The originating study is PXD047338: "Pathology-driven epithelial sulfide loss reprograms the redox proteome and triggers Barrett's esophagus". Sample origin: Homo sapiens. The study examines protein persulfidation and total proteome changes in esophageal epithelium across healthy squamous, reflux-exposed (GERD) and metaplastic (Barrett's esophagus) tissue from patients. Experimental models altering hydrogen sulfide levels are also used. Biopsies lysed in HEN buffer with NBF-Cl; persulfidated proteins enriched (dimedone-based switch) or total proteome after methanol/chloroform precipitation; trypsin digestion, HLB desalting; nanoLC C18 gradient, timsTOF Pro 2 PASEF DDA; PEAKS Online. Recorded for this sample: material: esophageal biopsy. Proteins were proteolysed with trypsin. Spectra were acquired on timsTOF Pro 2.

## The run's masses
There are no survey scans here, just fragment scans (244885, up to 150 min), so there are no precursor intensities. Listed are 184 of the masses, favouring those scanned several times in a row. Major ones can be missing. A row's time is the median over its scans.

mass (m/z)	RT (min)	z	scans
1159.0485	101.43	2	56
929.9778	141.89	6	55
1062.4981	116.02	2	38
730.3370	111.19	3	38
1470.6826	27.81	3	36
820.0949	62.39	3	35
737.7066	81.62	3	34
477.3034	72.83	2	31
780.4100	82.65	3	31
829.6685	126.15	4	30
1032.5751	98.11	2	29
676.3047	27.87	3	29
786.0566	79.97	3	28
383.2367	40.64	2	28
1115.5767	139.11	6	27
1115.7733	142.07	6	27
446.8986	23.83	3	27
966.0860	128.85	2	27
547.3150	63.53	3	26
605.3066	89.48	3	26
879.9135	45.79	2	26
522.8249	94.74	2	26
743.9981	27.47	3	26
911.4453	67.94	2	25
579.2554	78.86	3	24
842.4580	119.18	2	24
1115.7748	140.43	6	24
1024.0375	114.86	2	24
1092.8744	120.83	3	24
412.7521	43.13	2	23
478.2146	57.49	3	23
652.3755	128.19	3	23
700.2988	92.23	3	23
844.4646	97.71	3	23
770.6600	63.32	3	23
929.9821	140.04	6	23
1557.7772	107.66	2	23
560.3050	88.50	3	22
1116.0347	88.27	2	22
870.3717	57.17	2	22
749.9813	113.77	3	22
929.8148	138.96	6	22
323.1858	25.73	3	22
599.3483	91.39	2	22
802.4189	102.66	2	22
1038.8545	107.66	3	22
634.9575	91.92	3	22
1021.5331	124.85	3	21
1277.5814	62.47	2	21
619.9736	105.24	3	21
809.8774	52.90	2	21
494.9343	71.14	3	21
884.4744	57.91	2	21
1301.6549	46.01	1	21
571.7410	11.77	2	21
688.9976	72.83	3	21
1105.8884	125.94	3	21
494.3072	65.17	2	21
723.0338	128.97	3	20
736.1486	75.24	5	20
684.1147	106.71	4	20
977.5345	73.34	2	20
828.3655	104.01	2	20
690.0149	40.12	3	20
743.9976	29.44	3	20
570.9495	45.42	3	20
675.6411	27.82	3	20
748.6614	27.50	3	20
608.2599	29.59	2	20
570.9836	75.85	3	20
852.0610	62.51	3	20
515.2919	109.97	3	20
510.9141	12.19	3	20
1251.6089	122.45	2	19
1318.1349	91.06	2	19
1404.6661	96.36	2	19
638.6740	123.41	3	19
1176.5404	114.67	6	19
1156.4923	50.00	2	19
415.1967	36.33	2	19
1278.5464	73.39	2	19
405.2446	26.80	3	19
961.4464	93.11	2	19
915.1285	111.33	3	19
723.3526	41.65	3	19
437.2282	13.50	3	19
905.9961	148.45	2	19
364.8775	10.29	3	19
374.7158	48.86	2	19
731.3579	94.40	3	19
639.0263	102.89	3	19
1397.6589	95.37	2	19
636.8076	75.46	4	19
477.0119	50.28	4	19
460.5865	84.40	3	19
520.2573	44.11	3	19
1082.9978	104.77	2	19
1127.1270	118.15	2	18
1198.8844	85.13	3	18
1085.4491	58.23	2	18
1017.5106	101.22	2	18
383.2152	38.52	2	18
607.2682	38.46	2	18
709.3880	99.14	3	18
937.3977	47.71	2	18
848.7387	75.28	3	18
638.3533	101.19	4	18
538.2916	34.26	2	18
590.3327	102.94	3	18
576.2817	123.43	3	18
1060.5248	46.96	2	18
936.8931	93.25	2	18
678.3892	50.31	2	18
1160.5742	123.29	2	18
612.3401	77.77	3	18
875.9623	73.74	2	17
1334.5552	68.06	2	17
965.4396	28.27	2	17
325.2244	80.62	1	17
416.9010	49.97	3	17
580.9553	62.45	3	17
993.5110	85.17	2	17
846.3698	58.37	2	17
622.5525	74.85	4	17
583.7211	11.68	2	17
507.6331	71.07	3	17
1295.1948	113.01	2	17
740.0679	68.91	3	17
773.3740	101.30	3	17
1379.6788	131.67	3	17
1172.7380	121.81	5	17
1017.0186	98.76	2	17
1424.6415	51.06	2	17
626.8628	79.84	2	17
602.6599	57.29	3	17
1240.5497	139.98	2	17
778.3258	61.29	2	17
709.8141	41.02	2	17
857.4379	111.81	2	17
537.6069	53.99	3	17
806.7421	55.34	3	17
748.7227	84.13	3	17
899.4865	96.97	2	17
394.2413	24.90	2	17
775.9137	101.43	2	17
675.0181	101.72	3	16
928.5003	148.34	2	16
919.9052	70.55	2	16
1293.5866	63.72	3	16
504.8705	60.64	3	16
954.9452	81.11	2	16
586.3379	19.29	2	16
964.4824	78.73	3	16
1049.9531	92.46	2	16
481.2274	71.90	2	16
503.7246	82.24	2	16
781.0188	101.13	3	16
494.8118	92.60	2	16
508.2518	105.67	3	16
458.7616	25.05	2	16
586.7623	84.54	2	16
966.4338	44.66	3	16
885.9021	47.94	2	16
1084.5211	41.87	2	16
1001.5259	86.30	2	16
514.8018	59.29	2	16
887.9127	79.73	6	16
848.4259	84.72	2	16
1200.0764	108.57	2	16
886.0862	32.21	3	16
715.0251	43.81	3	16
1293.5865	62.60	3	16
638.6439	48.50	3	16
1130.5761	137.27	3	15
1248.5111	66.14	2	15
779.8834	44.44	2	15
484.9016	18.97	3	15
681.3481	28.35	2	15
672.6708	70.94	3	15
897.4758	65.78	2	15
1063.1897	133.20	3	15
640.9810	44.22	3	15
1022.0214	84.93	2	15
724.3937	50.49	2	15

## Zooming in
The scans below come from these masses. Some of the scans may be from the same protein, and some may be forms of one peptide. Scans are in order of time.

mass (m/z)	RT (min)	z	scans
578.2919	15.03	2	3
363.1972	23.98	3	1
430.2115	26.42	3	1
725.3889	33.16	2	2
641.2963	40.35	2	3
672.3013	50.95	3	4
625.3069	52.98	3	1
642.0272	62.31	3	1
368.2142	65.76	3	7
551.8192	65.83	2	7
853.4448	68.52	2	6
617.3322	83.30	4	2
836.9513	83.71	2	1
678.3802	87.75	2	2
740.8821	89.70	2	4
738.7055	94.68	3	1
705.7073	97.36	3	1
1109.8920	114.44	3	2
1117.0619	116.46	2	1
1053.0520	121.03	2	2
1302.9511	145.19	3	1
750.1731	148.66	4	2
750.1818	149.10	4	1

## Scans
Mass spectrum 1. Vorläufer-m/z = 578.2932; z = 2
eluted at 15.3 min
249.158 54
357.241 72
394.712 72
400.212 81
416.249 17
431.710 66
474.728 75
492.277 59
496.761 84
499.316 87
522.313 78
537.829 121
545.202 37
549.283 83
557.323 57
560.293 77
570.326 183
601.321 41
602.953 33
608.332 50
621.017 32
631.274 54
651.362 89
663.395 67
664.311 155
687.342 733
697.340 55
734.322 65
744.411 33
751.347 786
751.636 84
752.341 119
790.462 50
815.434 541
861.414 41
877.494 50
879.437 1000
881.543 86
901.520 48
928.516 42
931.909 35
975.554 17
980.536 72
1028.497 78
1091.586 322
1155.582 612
Fragment ions:
m/z 249.158: a2
m/z 431.710: y7-17^2
m/z 492.277: b4
m/z 496.761: y8^2
m/z 549.283: y4
m/z 664.311: y5
m/z 687.342: y6-64
m/z 734.322: y6-17
m/z 751.347: y6
m/z 815.434: y7-64
m/z 861.414: y7-18
m/z 879.437: y7
m/z 1155.582: parent
Possible sequences:
1. YLKSDNM(ox)IR	99%
Source protein: Protein-glutamine gamma-glutamyltransferase E (TGM3, Q08188)

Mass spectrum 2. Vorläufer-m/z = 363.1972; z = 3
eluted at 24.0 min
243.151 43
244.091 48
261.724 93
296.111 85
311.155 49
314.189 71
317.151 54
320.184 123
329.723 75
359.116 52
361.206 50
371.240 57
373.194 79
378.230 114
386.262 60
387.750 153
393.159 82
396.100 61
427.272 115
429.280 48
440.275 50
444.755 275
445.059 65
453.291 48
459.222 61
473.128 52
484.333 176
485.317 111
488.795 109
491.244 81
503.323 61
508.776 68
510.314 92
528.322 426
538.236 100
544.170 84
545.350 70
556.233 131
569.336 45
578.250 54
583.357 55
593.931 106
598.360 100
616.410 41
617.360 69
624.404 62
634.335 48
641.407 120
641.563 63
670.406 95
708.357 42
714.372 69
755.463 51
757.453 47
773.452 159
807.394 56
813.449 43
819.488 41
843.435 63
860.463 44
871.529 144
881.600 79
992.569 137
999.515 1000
Fragment ions:
m/z 314.189: y2-17
m/z 329.723: y5^2
m/z 359.116: int. QDD
m/z 371.240: int. TLR
m/z 378.230: y6-18^2
m/z 427.272: y3-17
m/z 444.755: y7^2
m/z 508.776: y8^2
m/z 528.322: y4-17
m/z 545.350: y4
m/z 641.407: y5-17
m/z 755.463: y6-18
m/z 773.452: y6
m/z 999.515: y8-17
Possible sequences:
1. AQDDLTLRR	98%
Source protein: RelA-associated inhibitor (PPP1R13L, Q8WUF5)

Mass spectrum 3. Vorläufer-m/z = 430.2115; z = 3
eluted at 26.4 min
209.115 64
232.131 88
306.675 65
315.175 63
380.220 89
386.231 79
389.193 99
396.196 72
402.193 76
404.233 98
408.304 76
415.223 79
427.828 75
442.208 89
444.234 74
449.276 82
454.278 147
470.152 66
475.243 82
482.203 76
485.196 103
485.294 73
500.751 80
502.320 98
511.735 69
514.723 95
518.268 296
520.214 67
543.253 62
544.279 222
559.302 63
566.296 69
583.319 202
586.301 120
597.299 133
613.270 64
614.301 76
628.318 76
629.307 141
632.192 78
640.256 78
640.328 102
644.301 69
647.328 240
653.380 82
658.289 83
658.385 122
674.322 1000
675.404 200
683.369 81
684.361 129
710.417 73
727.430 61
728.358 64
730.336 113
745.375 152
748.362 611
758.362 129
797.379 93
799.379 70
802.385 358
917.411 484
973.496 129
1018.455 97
Fragment ions:
m/z 544.279: b6
m/z 559.302: y5
m/z 597.299: b7-18
m/z 674.322: y6
m/z 730.336: b8
m/z 745.375: y7
m/z 802.385: y8
m/z 917.411: y9
m/z 1018.455: y10
Possible sequences:
1. KAATDGADT(-h2o)PFGR	80%
Source protein: RelA-associated inhibitor (PPP1R13L, Q8WUF5), if the peptide is right

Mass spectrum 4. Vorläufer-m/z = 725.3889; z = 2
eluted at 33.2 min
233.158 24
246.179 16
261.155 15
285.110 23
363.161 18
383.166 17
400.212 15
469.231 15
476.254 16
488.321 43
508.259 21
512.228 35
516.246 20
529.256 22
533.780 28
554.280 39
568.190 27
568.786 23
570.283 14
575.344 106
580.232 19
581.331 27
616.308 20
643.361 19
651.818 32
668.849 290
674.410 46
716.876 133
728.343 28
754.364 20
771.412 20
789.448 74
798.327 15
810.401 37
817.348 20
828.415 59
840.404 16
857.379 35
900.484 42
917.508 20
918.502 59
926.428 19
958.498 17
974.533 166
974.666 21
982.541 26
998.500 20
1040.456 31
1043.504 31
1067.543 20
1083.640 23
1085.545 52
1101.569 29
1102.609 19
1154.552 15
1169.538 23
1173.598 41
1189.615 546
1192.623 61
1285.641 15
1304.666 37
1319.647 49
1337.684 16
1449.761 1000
Fragment ions:
m/z 246.179: y2
m/z 261.155: b2
m/z 476.254: b4
m/z 488.321: y4
m/z 516.246: b5-17
m/z 575.344: y5
m/z 668.849: y12^2
m/z 674.410: y6
m/z 716.876: parent-17^2
m/z 789.448: y7
m/z 900.484: y8-17
m/z 917.508: y8
m/z 974.533: y9
m/z 1085.545: y10-17
m/z 1189.615: y11
m/z 1285.641: b12-18
m/z 1319.647: y12-17
Possible sequences:
1. LFSQGQDVSNKVK	99%
Source protein: Afadin (AFDN, P55196)

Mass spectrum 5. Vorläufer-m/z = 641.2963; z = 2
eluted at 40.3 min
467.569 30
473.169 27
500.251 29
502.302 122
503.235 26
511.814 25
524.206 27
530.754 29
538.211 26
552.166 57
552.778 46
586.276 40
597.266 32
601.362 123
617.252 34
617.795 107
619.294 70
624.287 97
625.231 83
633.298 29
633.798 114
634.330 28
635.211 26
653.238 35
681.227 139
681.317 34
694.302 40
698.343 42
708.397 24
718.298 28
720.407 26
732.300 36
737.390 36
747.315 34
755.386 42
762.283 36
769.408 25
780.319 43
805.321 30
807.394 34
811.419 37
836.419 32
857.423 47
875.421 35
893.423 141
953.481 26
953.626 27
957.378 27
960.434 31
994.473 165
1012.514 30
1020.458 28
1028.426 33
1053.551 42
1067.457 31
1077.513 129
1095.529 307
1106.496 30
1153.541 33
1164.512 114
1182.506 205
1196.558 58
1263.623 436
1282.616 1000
Fragment ions:
m/z 502.302: y4
m/z 601.362: y5
m/z 653.238: a6
m/z 681.227: b6
m/z 762.283: b7-18
m/z 960.434: b9-18
m/z 1067.457: y9-18
m/z 1164.512: y10-18
m/z 1182.506: y10
Possible sequences:
1. VPDESEVVVER, carrying an aluminium ion in place of three protons (+23.958 Da) at an undetermined site	30%
Source protein: Protein-glutamine gamma-glutamyltransferase E (TGM3, Q08188), if the peptide is right

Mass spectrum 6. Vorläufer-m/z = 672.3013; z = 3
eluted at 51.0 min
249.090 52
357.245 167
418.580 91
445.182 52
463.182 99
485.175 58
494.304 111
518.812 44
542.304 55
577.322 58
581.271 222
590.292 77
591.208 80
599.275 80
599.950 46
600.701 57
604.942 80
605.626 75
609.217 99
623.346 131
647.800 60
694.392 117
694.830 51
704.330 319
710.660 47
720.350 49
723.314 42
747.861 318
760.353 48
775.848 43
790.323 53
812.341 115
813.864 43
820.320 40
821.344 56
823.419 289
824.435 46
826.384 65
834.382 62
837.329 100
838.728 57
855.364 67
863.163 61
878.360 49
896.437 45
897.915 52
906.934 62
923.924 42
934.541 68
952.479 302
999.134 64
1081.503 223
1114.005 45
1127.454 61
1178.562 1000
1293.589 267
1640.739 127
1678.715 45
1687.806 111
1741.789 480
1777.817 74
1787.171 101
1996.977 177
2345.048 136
Fragment ions:
m/z 249.090: int. TM(ox)
m/z 357.245: y3
m/z 463.182: int. M(ox)SLD
m/z 494.304: y4
m/z 581.271: y10-17^2
m/z 591.208: b6-18
m/z 604.942: y16^3
m/z 609.217: b6
m/z 623.346: y5
m/z 694.392: y6
m/z 694.830: y12-18^2
m/z 823.419: y7
m/z 837.329: b8
m/z 878.360: b16^2
m/z 897.915: y16-18^2
m/z 906.934: y16^2
m/z 952.479: y8
m/z 1081.503: y9
m/z 1178.562: y10
m/z 1293.589: y11
m/z 1640.739: y14
m/z 1741.789: y15
Possible sequences:
1. DSATM(ox)SLDPEEEAEHPIK	99%
Source protein: Protein-glutamine gamma-glutamyltransferase E (TGM3, Q08188)

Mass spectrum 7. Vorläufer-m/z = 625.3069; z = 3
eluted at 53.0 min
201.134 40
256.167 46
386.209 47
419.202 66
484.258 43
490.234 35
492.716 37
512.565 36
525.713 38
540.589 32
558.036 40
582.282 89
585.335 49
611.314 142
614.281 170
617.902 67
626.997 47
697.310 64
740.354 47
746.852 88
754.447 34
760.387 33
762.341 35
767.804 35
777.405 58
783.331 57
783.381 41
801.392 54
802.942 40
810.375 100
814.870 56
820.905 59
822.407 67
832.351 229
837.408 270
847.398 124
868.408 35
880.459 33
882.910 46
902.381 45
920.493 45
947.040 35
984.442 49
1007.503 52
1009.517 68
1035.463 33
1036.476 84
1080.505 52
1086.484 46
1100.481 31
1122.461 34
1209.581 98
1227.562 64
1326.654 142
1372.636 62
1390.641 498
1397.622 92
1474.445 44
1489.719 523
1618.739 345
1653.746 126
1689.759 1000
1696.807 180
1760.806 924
Fragment ions:
m/z 256.167: b3
m/z 419.202: y7^2
m/z 582.282: y10-64^2
m/z 611.314: y5
m/z 614.281: y10^2
m/z 740.354: y6
m/z 837.408: y7
m/z 984.442: y8
m/z 1227.562: y10
m/z 1372.636: y11-18
m/z 1390.641: y11
m/z 1618.739: y13
m/z 1689.759: y14
m/z 1696.807: y15-64
m/z 1760.806: y15
Possible sequences:
1. LAAEVYKDM(ox)PETSFTR	99%
Source protein: Afadin (AFDN, P55196)

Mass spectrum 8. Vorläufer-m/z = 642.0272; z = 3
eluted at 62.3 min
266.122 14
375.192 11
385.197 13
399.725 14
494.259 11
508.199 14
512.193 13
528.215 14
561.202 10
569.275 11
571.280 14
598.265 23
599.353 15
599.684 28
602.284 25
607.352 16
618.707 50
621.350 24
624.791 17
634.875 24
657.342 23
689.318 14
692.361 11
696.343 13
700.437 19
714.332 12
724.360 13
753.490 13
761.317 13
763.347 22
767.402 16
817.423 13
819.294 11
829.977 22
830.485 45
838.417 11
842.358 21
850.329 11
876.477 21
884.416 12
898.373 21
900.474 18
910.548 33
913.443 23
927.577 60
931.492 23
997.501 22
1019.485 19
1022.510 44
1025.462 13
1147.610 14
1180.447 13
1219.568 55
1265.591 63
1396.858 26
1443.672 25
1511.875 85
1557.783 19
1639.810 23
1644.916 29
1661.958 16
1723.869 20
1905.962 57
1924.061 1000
Fragment ions: no ion series assigned
Possible sequences: not identified

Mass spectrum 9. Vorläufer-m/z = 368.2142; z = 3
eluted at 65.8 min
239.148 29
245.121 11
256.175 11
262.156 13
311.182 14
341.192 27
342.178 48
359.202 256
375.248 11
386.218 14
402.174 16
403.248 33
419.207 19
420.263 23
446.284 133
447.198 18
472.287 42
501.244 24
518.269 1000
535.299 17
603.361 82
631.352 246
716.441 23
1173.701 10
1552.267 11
Fragment ions:
m/z 239.148: b2-17
m/z 245.121: y2-17
m/z 256.175: b2
m/z 341.192: y3-18
m/z 342.178: y3-17
m/z 359.202: y3
m/z 375.248: a3
m/z 386.218: b3-17
m/z 403.248: b3
m/z 472.287: y4
m/z 501.244: b4-17
m/z 518.269: b4
m/z 603.361: a5
m/z 631.352: b5
Possible sequences:
1. VRFDILPSR	99%
Source protein: Protein-glutamine gamma-glutamyltransferase E (TGM3, Q08188)

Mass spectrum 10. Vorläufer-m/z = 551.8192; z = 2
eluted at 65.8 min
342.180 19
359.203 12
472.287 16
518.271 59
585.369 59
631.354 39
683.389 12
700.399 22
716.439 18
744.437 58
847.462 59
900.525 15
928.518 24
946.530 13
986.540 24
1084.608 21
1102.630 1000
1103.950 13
The same neutral mass as scan 9, in a different charge state and at about the same time. Shared peaks include scan 9's b4, b5, y3 and y4.
Fragment ions:
m/z 342.180: y3-17
m/z 359.203: y3
m/z 472.287: y4
m/z 518.271: b4
m/z 585.369: y5
m/z 631.354: b5
m/z 700.399: y6
m/z 716.439: a6
m/z 744.437: b6
m/z 847.462: y7
m/z 900.525: a8
m/z 928.518: b8
m/z 986.540: y8-17
m/z 1102.630: parent
Possible sequences:
1. VRFDILPSR	99%
Source protein: Protein-glutamine gamma-glutamyltransferase E (TGM3, Q08188)

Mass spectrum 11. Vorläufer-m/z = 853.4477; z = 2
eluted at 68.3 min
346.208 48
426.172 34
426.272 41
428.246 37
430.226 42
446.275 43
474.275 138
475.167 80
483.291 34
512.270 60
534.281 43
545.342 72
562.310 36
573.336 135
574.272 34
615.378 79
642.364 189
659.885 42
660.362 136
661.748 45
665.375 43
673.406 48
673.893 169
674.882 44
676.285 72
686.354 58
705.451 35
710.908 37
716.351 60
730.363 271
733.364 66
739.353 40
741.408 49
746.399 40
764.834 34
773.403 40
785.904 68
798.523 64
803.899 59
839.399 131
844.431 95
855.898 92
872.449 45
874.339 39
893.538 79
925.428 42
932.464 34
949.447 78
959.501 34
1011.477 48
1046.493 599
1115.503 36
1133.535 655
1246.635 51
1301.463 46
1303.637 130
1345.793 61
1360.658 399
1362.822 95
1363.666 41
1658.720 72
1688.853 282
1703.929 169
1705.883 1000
Fragment ions:
m/z 346.208: b3
m/z 545.342: a6
m/z 573.336: b6
m/z 642.364: b7-18
m/z 660.362: b7
m/z 716.351: y6-17
m/z 730.363: y14^2
m/z 733.364: y6
m/z 803.899: y15^2
m/z 844.431: parent-18^2
m/z 872.449: b9
m/z 949.447: y8
m/z 1046.493: y9
m/z 1115.503: y10-18
m/z 1133.535: y10
m/z 1246.635: y11
m/z 1303.637: y12
m/z 1360.658: y13
Possible sequences:
1. VFVGGLSPDTSEEQIK	90%
Source protein: Heterogeneous nuclear ribonucleoprotein D-like (HNRNPDL, O14979)

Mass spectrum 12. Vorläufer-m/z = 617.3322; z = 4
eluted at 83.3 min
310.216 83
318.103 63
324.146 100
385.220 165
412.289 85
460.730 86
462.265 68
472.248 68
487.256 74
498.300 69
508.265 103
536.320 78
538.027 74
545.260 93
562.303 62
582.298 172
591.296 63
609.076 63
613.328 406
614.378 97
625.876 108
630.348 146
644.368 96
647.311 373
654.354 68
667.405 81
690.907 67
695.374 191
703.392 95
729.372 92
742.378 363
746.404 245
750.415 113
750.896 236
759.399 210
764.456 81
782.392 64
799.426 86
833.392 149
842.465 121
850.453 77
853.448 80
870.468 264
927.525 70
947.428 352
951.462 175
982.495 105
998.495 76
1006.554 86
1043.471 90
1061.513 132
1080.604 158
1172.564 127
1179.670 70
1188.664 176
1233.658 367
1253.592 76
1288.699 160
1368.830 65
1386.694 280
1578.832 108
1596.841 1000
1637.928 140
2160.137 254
Fragment ions:
m/z 385.220: b3
m/z 498.300: b4
m/z 613.328: b5
m/z 647.311: y5
m/z 742.378: b6
m/z 750.415: y12^2
m/z 833.392: y6
m/z 853.448: b7-17
m/z 870.468: b7
m/z 947.428: y7
m/z 1043.471: y8-17
m/z 1080.604: b9
m/z 1179.670: b10
m/z 1233.658: parent^2
m/z 1386.694: y11
m/z 1578.832: y13-18
m/z 1596.841: y13
m/z 2160.137: b18-17
Possible sequences:
1. RLDIDEKPLVVQLNWNKDDR	99%
Source protein: Afadin (AFDN, P55196)

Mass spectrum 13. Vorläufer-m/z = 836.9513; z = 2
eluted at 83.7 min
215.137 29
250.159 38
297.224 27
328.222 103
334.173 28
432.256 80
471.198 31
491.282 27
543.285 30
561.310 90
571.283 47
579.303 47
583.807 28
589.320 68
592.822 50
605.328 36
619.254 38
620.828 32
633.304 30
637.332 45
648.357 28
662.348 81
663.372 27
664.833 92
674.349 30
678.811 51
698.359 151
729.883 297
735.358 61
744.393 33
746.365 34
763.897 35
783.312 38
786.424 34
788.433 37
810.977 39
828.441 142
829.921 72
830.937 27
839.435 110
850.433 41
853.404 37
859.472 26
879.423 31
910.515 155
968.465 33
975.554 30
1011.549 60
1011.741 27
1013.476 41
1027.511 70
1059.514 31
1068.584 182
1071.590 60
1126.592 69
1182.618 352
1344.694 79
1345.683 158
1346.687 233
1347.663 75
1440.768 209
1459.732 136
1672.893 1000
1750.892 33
Fragment ions:
m/z 215.137: b2
m/z 328.222: b3
m/z 432.256: y3
m/z 491.282: b4
m/z 543.285: y4-18
m/z 561.310: y4
m/z 605.328: b5
m/z 662.348: b6
m/z 664.833: y11-17^2
m/z 698.359: y5
m/z 729.883: y12^2
m/z 746.365: b7-17
m/z 763.897: b13^2
m/z 786.424: y13^2
m/z 828.441: parent-17^2
m/z 859.472: b8-17
m/z 910.515: y7
m/z 975.554: b9
m/z 1011.549: y8
m/z 1068.584: y9
m/z 1182.618: y10
m/z 1345.683: y11
m/z 1346.687: y11 M+1
m/z 1440.768: y12-18
m/z 1672.893: parent
Possible sequences:
1. TIIYNGTLVHEVWK	99%
Source protein: Protein-glutamine gamma-glutamyltransferase E (TGM3, Q08188)

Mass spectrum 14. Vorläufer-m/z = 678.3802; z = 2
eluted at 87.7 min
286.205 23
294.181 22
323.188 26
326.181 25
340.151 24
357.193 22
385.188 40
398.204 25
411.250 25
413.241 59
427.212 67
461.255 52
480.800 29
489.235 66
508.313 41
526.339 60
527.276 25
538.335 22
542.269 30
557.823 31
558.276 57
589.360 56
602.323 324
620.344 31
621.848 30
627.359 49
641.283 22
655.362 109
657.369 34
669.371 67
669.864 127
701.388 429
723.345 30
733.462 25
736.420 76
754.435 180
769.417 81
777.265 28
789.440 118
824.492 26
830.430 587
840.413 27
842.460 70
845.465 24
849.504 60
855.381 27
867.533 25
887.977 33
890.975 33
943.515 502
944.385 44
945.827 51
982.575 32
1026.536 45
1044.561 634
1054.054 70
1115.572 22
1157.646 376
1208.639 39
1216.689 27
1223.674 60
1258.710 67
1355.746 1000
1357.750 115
Fragment ions:
m/z 294.181: b3-18
m/z 413.241: b4
m/z 489.235: y4
m/z 508.313: b5-18
m/z 602.323: y5
m/z 655.362: b6
m/z 669.371: parent-18^2
m/z 669.864: parent-17^2
m/z 701.388: y6
m/z 736.420: b7-18
m/z 754.435: b7
m/z 830.430: y7
m/z 849.504: b8-18
m/z 943.515: y8
m/z 1026.536: y9-18
m/z 1044.561: y9
m/z 1157.646: y10
m/z 1258.710: y11
m/z 1355.746: parent
Possible sequences:
1. PTLTLEVLNEAR	99%
Source protein: Protein-glutamine gamma-glutamyltransferase E (TGM3, Q08188)

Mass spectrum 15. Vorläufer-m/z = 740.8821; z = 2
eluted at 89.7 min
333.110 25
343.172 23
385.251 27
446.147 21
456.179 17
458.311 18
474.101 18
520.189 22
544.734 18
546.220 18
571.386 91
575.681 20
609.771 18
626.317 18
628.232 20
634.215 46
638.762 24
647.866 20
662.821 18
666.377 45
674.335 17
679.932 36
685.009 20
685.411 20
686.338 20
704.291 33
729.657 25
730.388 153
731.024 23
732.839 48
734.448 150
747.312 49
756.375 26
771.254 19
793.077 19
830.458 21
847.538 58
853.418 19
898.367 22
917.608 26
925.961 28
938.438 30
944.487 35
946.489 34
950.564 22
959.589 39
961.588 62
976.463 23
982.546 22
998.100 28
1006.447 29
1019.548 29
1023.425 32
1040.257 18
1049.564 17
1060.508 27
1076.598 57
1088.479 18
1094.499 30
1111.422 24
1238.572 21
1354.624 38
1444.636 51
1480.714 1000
Fragment ions:
m/z 458.311: y4
m/z 520.189: b5
m/z 571.386: y5
m/z 734.448: y6
m/z 747.312: b7
m/z 847.538: y7
m/z 961.588: y8
m/z 1006.447: b9-17
m/z 1076.598: y9
m/z 1094.499: b10
Possible sequences:
1. TSSEDNLYLAVLR	99%
Source protein: Isoform 4 of Plectin (PLEC, Q15149-4)

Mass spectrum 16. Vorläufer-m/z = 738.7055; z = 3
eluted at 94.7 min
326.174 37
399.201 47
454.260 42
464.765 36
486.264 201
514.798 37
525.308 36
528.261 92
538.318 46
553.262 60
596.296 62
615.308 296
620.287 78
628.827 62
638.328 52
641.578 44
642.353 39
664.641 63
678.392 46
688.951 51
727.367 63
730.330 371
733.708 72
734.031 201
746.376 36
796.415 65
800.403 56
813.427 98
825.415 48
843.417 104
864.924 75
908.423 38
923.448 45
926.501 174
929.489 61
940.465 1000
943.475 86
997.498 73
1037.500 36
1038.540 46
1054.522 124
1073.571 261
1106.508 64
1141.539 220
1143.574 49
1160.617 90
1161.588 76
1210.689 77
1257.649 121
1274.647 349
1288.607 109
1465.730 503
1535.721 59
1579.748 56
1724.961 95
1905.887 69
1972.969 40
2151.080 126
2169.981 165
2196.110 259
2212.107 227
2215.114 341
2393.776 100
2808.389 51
Fragment ions:
m/z 486.264: y4
m/z 615.308: y5
m/z 628.827: b11-18^2
m/z 730.330: y6
m/z 800.403: b14^2
m/z 813.427: b7
m/z 825.415: y7-18
m/z 843.417: y7
m/z 864.924: b15^2
m/z 923.448: y8-17
m/z 926.501: b8
m/z 940.465: y8
m/z 1037.500: y9-17
m/z 1054.522: y9
m/z 1073.571: b9
m/z 1141.539: y10
m/z 1143.574: b10-17
m/z 1160.617: b10
m/z 1274.647: b11
m/z 1288.607: y11
Possible sequences:
1. KPVNVQM(ox)LFSNPLDEPVRD	90%
2. KP(ox)VNVQMLFSNPLDEPVRD	5%
Source protein: Protein-glutamine gamma-glutamyltransferase E (TGM3, Q08188)

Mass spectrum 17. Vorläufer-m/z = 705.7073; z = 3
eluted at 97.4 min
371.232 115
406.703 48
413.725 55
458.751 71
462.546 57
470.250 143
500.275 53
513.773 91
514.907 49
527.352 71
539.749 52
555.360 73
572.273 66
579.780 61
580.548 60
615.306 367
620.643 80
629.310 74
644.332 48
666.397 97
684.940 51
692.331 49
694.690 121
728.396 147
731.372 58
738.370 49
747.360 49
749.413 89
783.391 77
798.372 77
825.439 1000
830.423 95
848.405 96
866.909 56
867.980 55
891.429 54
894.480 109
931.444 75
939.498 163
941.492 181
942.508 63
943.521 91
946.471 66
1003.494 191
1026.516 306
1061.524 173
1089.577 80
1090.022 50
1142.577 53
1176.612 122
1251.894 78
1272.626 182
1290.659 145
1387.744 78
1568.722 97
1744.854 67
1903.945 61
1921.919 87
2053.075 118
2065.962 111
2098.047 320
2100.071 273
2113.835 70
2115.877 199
Fragment ions:
m/z 406.703: b7-17^2
m/z 470.250: y8^2
m/z 500.275: y4
m/z 513.773: y9^2
m/z 615.306: y5
m/z 666.397: b6
m/z 728.396: y6
m/z 825.439: y7
m/z 939.498: y8
m/z 942.508: b8
m/z 1026.516: y9
m/z 1089.577: b9
m/z 1176.612: b10
m/z 1272.626: b11-18
m/z 1290.659: b11
m/z 1744.854: b15
Possible sequences:
1. KPVNVQM(diox)LFSNPLDEPVR	90%
Source protein: Protein-glutamine gamma-glutamyltransferase E (TGM3, Q08188)

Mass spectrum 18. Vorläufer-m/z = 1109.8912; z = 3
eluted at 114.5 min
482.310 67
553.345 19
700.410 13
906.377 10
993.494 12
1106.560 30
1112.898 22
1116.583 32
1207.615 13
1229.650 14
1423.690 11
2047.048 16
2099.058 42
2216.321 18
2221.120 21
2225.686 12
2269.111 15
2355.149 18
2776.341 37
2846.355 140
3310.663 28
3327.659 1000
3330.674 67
Fragment ions:
m/z 482.310: y4
m/z 553.345: y5
m/z 700.410: y6
m/z 1106.560: b23^2
m/z 1116.583: y12
m/z 1229.650: y13
m/z 1423.690: b31^2
m/z 2047.048: y22
m/z 2099.058: b22
m/z 2269.111: b24
m/z 2846.355: b31
m/z 3327.659: parent
Possible sequences:
1. GPSPRPPATAYDAPASAFGSSLLGSGGSAFAPPLR	60%
Source protein: RelA-associated inhibitor (PPP1R13L, Q8WUF5), if the peptide is right

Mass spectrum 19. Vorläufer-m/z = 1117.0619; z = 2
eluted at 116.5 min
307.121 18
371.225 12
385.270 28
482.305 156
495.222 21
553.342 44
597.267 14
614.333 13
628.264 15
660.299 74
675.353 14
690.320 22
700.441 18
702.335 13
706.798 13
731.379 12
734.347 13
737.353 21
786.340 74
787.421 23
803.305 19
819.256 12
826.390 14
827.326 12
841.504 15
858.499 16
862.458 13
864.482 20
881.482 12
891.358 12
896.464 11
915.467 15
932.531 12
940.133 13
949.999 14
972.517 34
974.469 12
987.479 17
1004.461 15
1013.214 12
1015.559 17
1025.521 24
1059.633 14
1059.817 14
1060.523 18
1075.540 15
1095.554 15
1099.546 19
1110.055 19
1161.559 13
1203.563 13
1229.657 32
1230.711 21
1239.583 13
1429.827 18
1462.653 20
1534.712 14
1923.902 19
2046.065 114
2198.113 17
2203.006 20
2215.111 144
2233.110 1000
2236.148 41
Fragment ions:
m/z 371.225: int. SLLG
m/z 482.305: y4
m/z 495.222: b6-18
m/z 553.342: y5
m/z 660.299: b7
m/z 786.340: b9-18
m/z 787.421: y17^2
m/z 896.464: y19^2
m/z 972.517: y10
m/z 1004.461: b11
m/z 1099.546: b12-18
m/z 1229.657: y13
m/z 1462.653: b17
m/z 2233.110: parent
Possible sequences:
1. DAPASAFGSSLLGSGGSAFAPPLR	90%
Source protein: RelA-associated inhibitor (PPP1R13L, Q8WUF5)

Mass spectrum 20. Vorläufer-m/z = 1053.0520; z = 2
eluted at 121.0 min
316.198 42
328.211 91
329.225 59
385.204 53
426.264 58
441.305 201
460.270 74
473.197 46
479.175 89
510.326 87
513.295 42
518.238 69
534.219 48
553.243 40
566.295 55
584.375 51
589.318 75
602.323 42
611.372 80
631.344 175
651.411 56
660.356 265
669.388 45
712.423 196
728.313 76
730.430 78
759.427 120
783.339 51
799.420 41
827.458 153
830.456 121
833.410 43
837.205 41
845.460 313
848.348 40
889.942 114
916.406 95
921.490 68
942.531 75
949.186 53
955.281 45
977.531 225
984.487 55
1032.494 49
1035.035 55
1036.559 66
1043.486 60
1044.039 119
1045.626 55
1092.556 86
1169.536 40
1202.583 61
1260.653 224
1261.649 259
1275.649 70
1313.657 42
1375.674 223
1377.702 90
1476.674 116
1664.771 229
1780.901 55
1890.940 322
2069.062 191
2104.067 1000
Fragment ions:
m/z 441.305: b4
m/z 460.270: y4
m/z 510.326: b5-18
m/z 589.318: y5
m/z 611.372: b6-18
m/z 660.356: y6
m/z 712.423: b7-18
m/z 730.430: b7
m/z 759.427: y7
m/z 827.458: b8-18
m/z 830.456: y8
m/z 845.460: b8
m/z 942.531: b9
m/z 977.531: y9
m/z 1044.039: parent-18^2
m/z 1092.556: y10
m/z 1260.653: y12
m/z 1261.649: y12 M+1
m/z 1275.649: b12
m/z 1375.674: y13
m/z 1664.771: y16
m/z 1890.940: y18
Possible sequences:
1. TILLSTTDPADFAVAEALEK	99%
Source protein: Afadin (AFDN, P55196)

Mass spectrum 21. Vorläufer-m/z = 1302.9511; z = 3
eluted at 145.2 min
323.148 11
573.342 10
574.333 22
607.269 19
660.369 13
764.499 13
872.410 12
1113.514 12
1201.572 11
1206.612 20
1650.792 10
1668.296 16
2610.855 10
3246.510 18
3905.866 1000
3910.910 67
Fragment ions:
m/z 573.342: b6
m/z 607.269: y5
m/z 660.369: b7
m/z 1201.572: b22^2
m/z 3246.510: y28
m/z 3905.866: parent
Possible sequences:
1. VFVGGLSPDTSEEQIKEYFGAFGEIENIELPM(ox)DTK via the M+1 peak	35%
2. VFVGGLSPDTSEEQIKEYFGAFGEIEN(deam)IELPM(ox)DTK	20%
Source protein: Heterogeneous nuclear ribonucleoprotein D-like (HNRNPDL, O14979), if the peptide is right

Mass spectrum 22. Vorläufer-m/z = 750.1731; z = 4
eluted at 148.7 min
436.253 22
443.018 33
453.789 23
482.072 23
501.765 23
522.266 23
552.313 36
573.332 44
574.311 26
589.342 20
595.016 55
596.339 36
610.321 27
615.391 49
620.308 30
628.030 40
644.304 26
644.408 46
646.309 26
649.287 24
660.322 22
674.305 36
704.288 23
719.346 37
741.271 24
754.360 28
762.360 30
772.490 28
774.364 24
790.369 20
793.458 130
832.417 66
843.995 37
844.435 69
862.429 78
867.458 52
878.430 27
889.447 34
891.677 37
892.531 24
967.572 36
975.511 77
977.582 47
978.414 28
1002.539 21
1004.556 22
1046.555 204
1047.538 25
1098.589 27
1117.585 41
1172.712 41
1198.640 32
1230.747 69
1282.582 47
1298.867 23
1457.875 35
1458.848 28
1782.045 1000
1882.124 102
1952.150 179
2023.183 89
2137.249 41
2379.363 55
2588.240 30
Fragment ions:
m/z 610.321: int. PVQDLG
m/z 644.408: y5
m/z 774.364: b8-17
m/z 793.458: y14^2
m/z 862.429: b9
m/z 967.572: y18-18^2
m/z 975.511: b10
m/z 1046.555: b11
m/z 1117.585: b12
m/z 1198.640: b13-18
m/z 1457.875: y13
m/z 1782.045: y16
m/z 1952.150: y18
m/z 2023.183: y19
m/z 2379.363: y23
Possible sequences:
1. TIIGSFN(deam)GALAAVPVQDLGSTVIKEVLKR	80%
Source protein: Acetyl-CoA acetyltransferase, cytosolic (ACAT2, Q9BWD1), if the peptide is right

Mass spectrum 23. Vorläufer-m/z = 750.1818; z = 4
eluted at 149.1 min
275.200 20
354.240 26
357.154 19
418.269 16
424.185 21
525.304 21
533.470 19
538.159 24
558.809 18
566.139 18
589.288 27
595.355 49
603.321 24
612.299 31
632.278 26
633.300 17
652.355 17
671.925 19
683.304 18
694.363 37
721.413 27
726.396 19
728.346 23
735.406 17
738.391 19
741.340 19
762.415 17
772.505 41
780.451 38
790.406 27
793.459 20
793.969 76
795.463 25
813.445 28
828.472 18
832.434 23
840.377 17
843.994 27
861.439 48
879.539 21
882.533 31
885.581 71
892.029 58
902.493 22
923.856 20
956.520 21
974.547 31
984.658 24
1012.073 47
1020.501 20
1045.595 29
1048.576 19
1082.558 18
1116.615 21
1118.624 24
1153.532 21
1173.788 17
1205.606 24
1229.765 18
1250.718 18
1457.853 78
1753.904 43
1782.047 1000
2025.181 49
Fragment ions:
m/z 671.925: y12^2
m/z 762.415: a8
m/z 772.505: y6
m/z 790.406: b8
m/z 793.459: y14^2
m/z 861.439: b9
m/z 882.533: y16-18^2
m/z 885.581: y7
m/z 956.520: b10-18
m/z 974.547: b10
m/z 984.658: y8
m/z 1116.615: b12
m/z 1229.765: y11
m/z 1457.853: y13
m/z 1782.047: y16
Possible sequences:
1. TIIGSFNGALAAVPVQDLGSTVIKEVLKR via the M+1 peak	75%
2. TIIGSFNGALAAVPVQ(deam)DLGSTVIKEVLKR	15%
Source protein: Acetyl-CoA acetyltransferase, cytosolic (ACAT2, Q9BWD1)

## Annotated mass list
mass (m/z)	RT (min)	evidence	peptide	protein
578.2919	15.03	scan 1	YLKSDNM(ox)IR	TGM3
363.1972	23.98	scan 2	AQDDLTLRR	PPP1R13L
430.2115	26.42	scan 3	KAATDGADT(-h2o)PFGR (uncertain)	PPP1R13L, if the peptide is right
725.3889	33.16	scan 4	LFSQGQDVSNKVK	AFDN
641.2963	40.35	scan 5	VPDESEVVVER + an aluminium ion in place of three protons (+23.958 Da) (site open) (only a guess)	TGM3, if the peptide is right
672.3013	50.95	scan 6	DSATM(ox)SLDPEEEAEHPIK	TGM3
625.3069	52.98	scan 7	LAAEVYKDM(ox)PETSFTR	AFDN
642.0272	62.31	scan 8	unlabelled	-
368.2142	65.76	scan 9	VRFDILPSR	TGM3
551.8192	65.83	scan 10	VRFDILPSR	TGM3
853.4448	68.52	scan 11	VFVGGLSPDTSEEQIK	HNRNPDL
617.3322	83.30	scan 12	RLDIDEKPLVVQLNWNKDDR	AFDN
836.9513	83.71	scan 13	TIIYNGTLVHEVWK	TGM3
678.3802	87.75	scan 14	PTLTLEVLNEAR	TGM3
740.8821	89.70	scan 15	TSSEDNLYLAVLR	PLEC
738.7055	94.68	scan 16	KPVNVQM(ox)LFSNPLDEPVRD (site uncertain)	TGM3
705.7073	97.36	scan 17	KPVNVQM(diox)LFSNPLDEPVR	TGM3
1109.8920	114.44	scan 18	GPSPRPPATAYDAPASAFGSSLLGSGGSAFAPPLR (uncertain)	PPP1R13L, if the peptide is right
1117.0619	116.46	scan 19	DAPASAFGSSLLGSGGSAFAPPLR	PPP1R13L
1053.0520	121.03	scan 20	TILLSTTDPADFAVAEALEK	AFDN
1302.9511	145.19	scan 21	VFVGGLSPDTSEEQIKEYFGAFGEIENIELPM(ox)DTK via the M+1 peak (only a guess)	HNRNPDL, if the peptide is right
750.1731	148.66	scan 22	TIIGSFN(deam)GALAAVPVQDLGSTVIKEVLKR (uncertain)	ACAT2, if the peptide is right
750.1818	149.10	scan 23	TIIGSFNGALAAVPVQDLGSTVIKEVLKR via the M+1 peak (uncertain)	ACAT2

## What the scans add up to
- Scans 1, 6, 9, 10, 13, 14, 16 and 17: 7 peptides of Protein-glutamine gamma-glutamyltransferase E (TGM3, Q08188). These scans cover residues 523-554, 563-571, 595-606, 609-627 and 657-665 of its 693 residues. Scan 5 may belong here too.
- Scans 2 and 19: 2 peptides of RelA-associated inhibitor (PPP1R13L, Q8WUF5). These scans cover residues 212-244 of its 828 residues. Scans 3 and 18 may belong here too.
- Scans 4, 7, 12 and 20: 4 peptides of Afadin (AFDN, P55196). These scans cover residues 103-122, 198-213, 265-284 and 1797-1809 of its 1824 residues.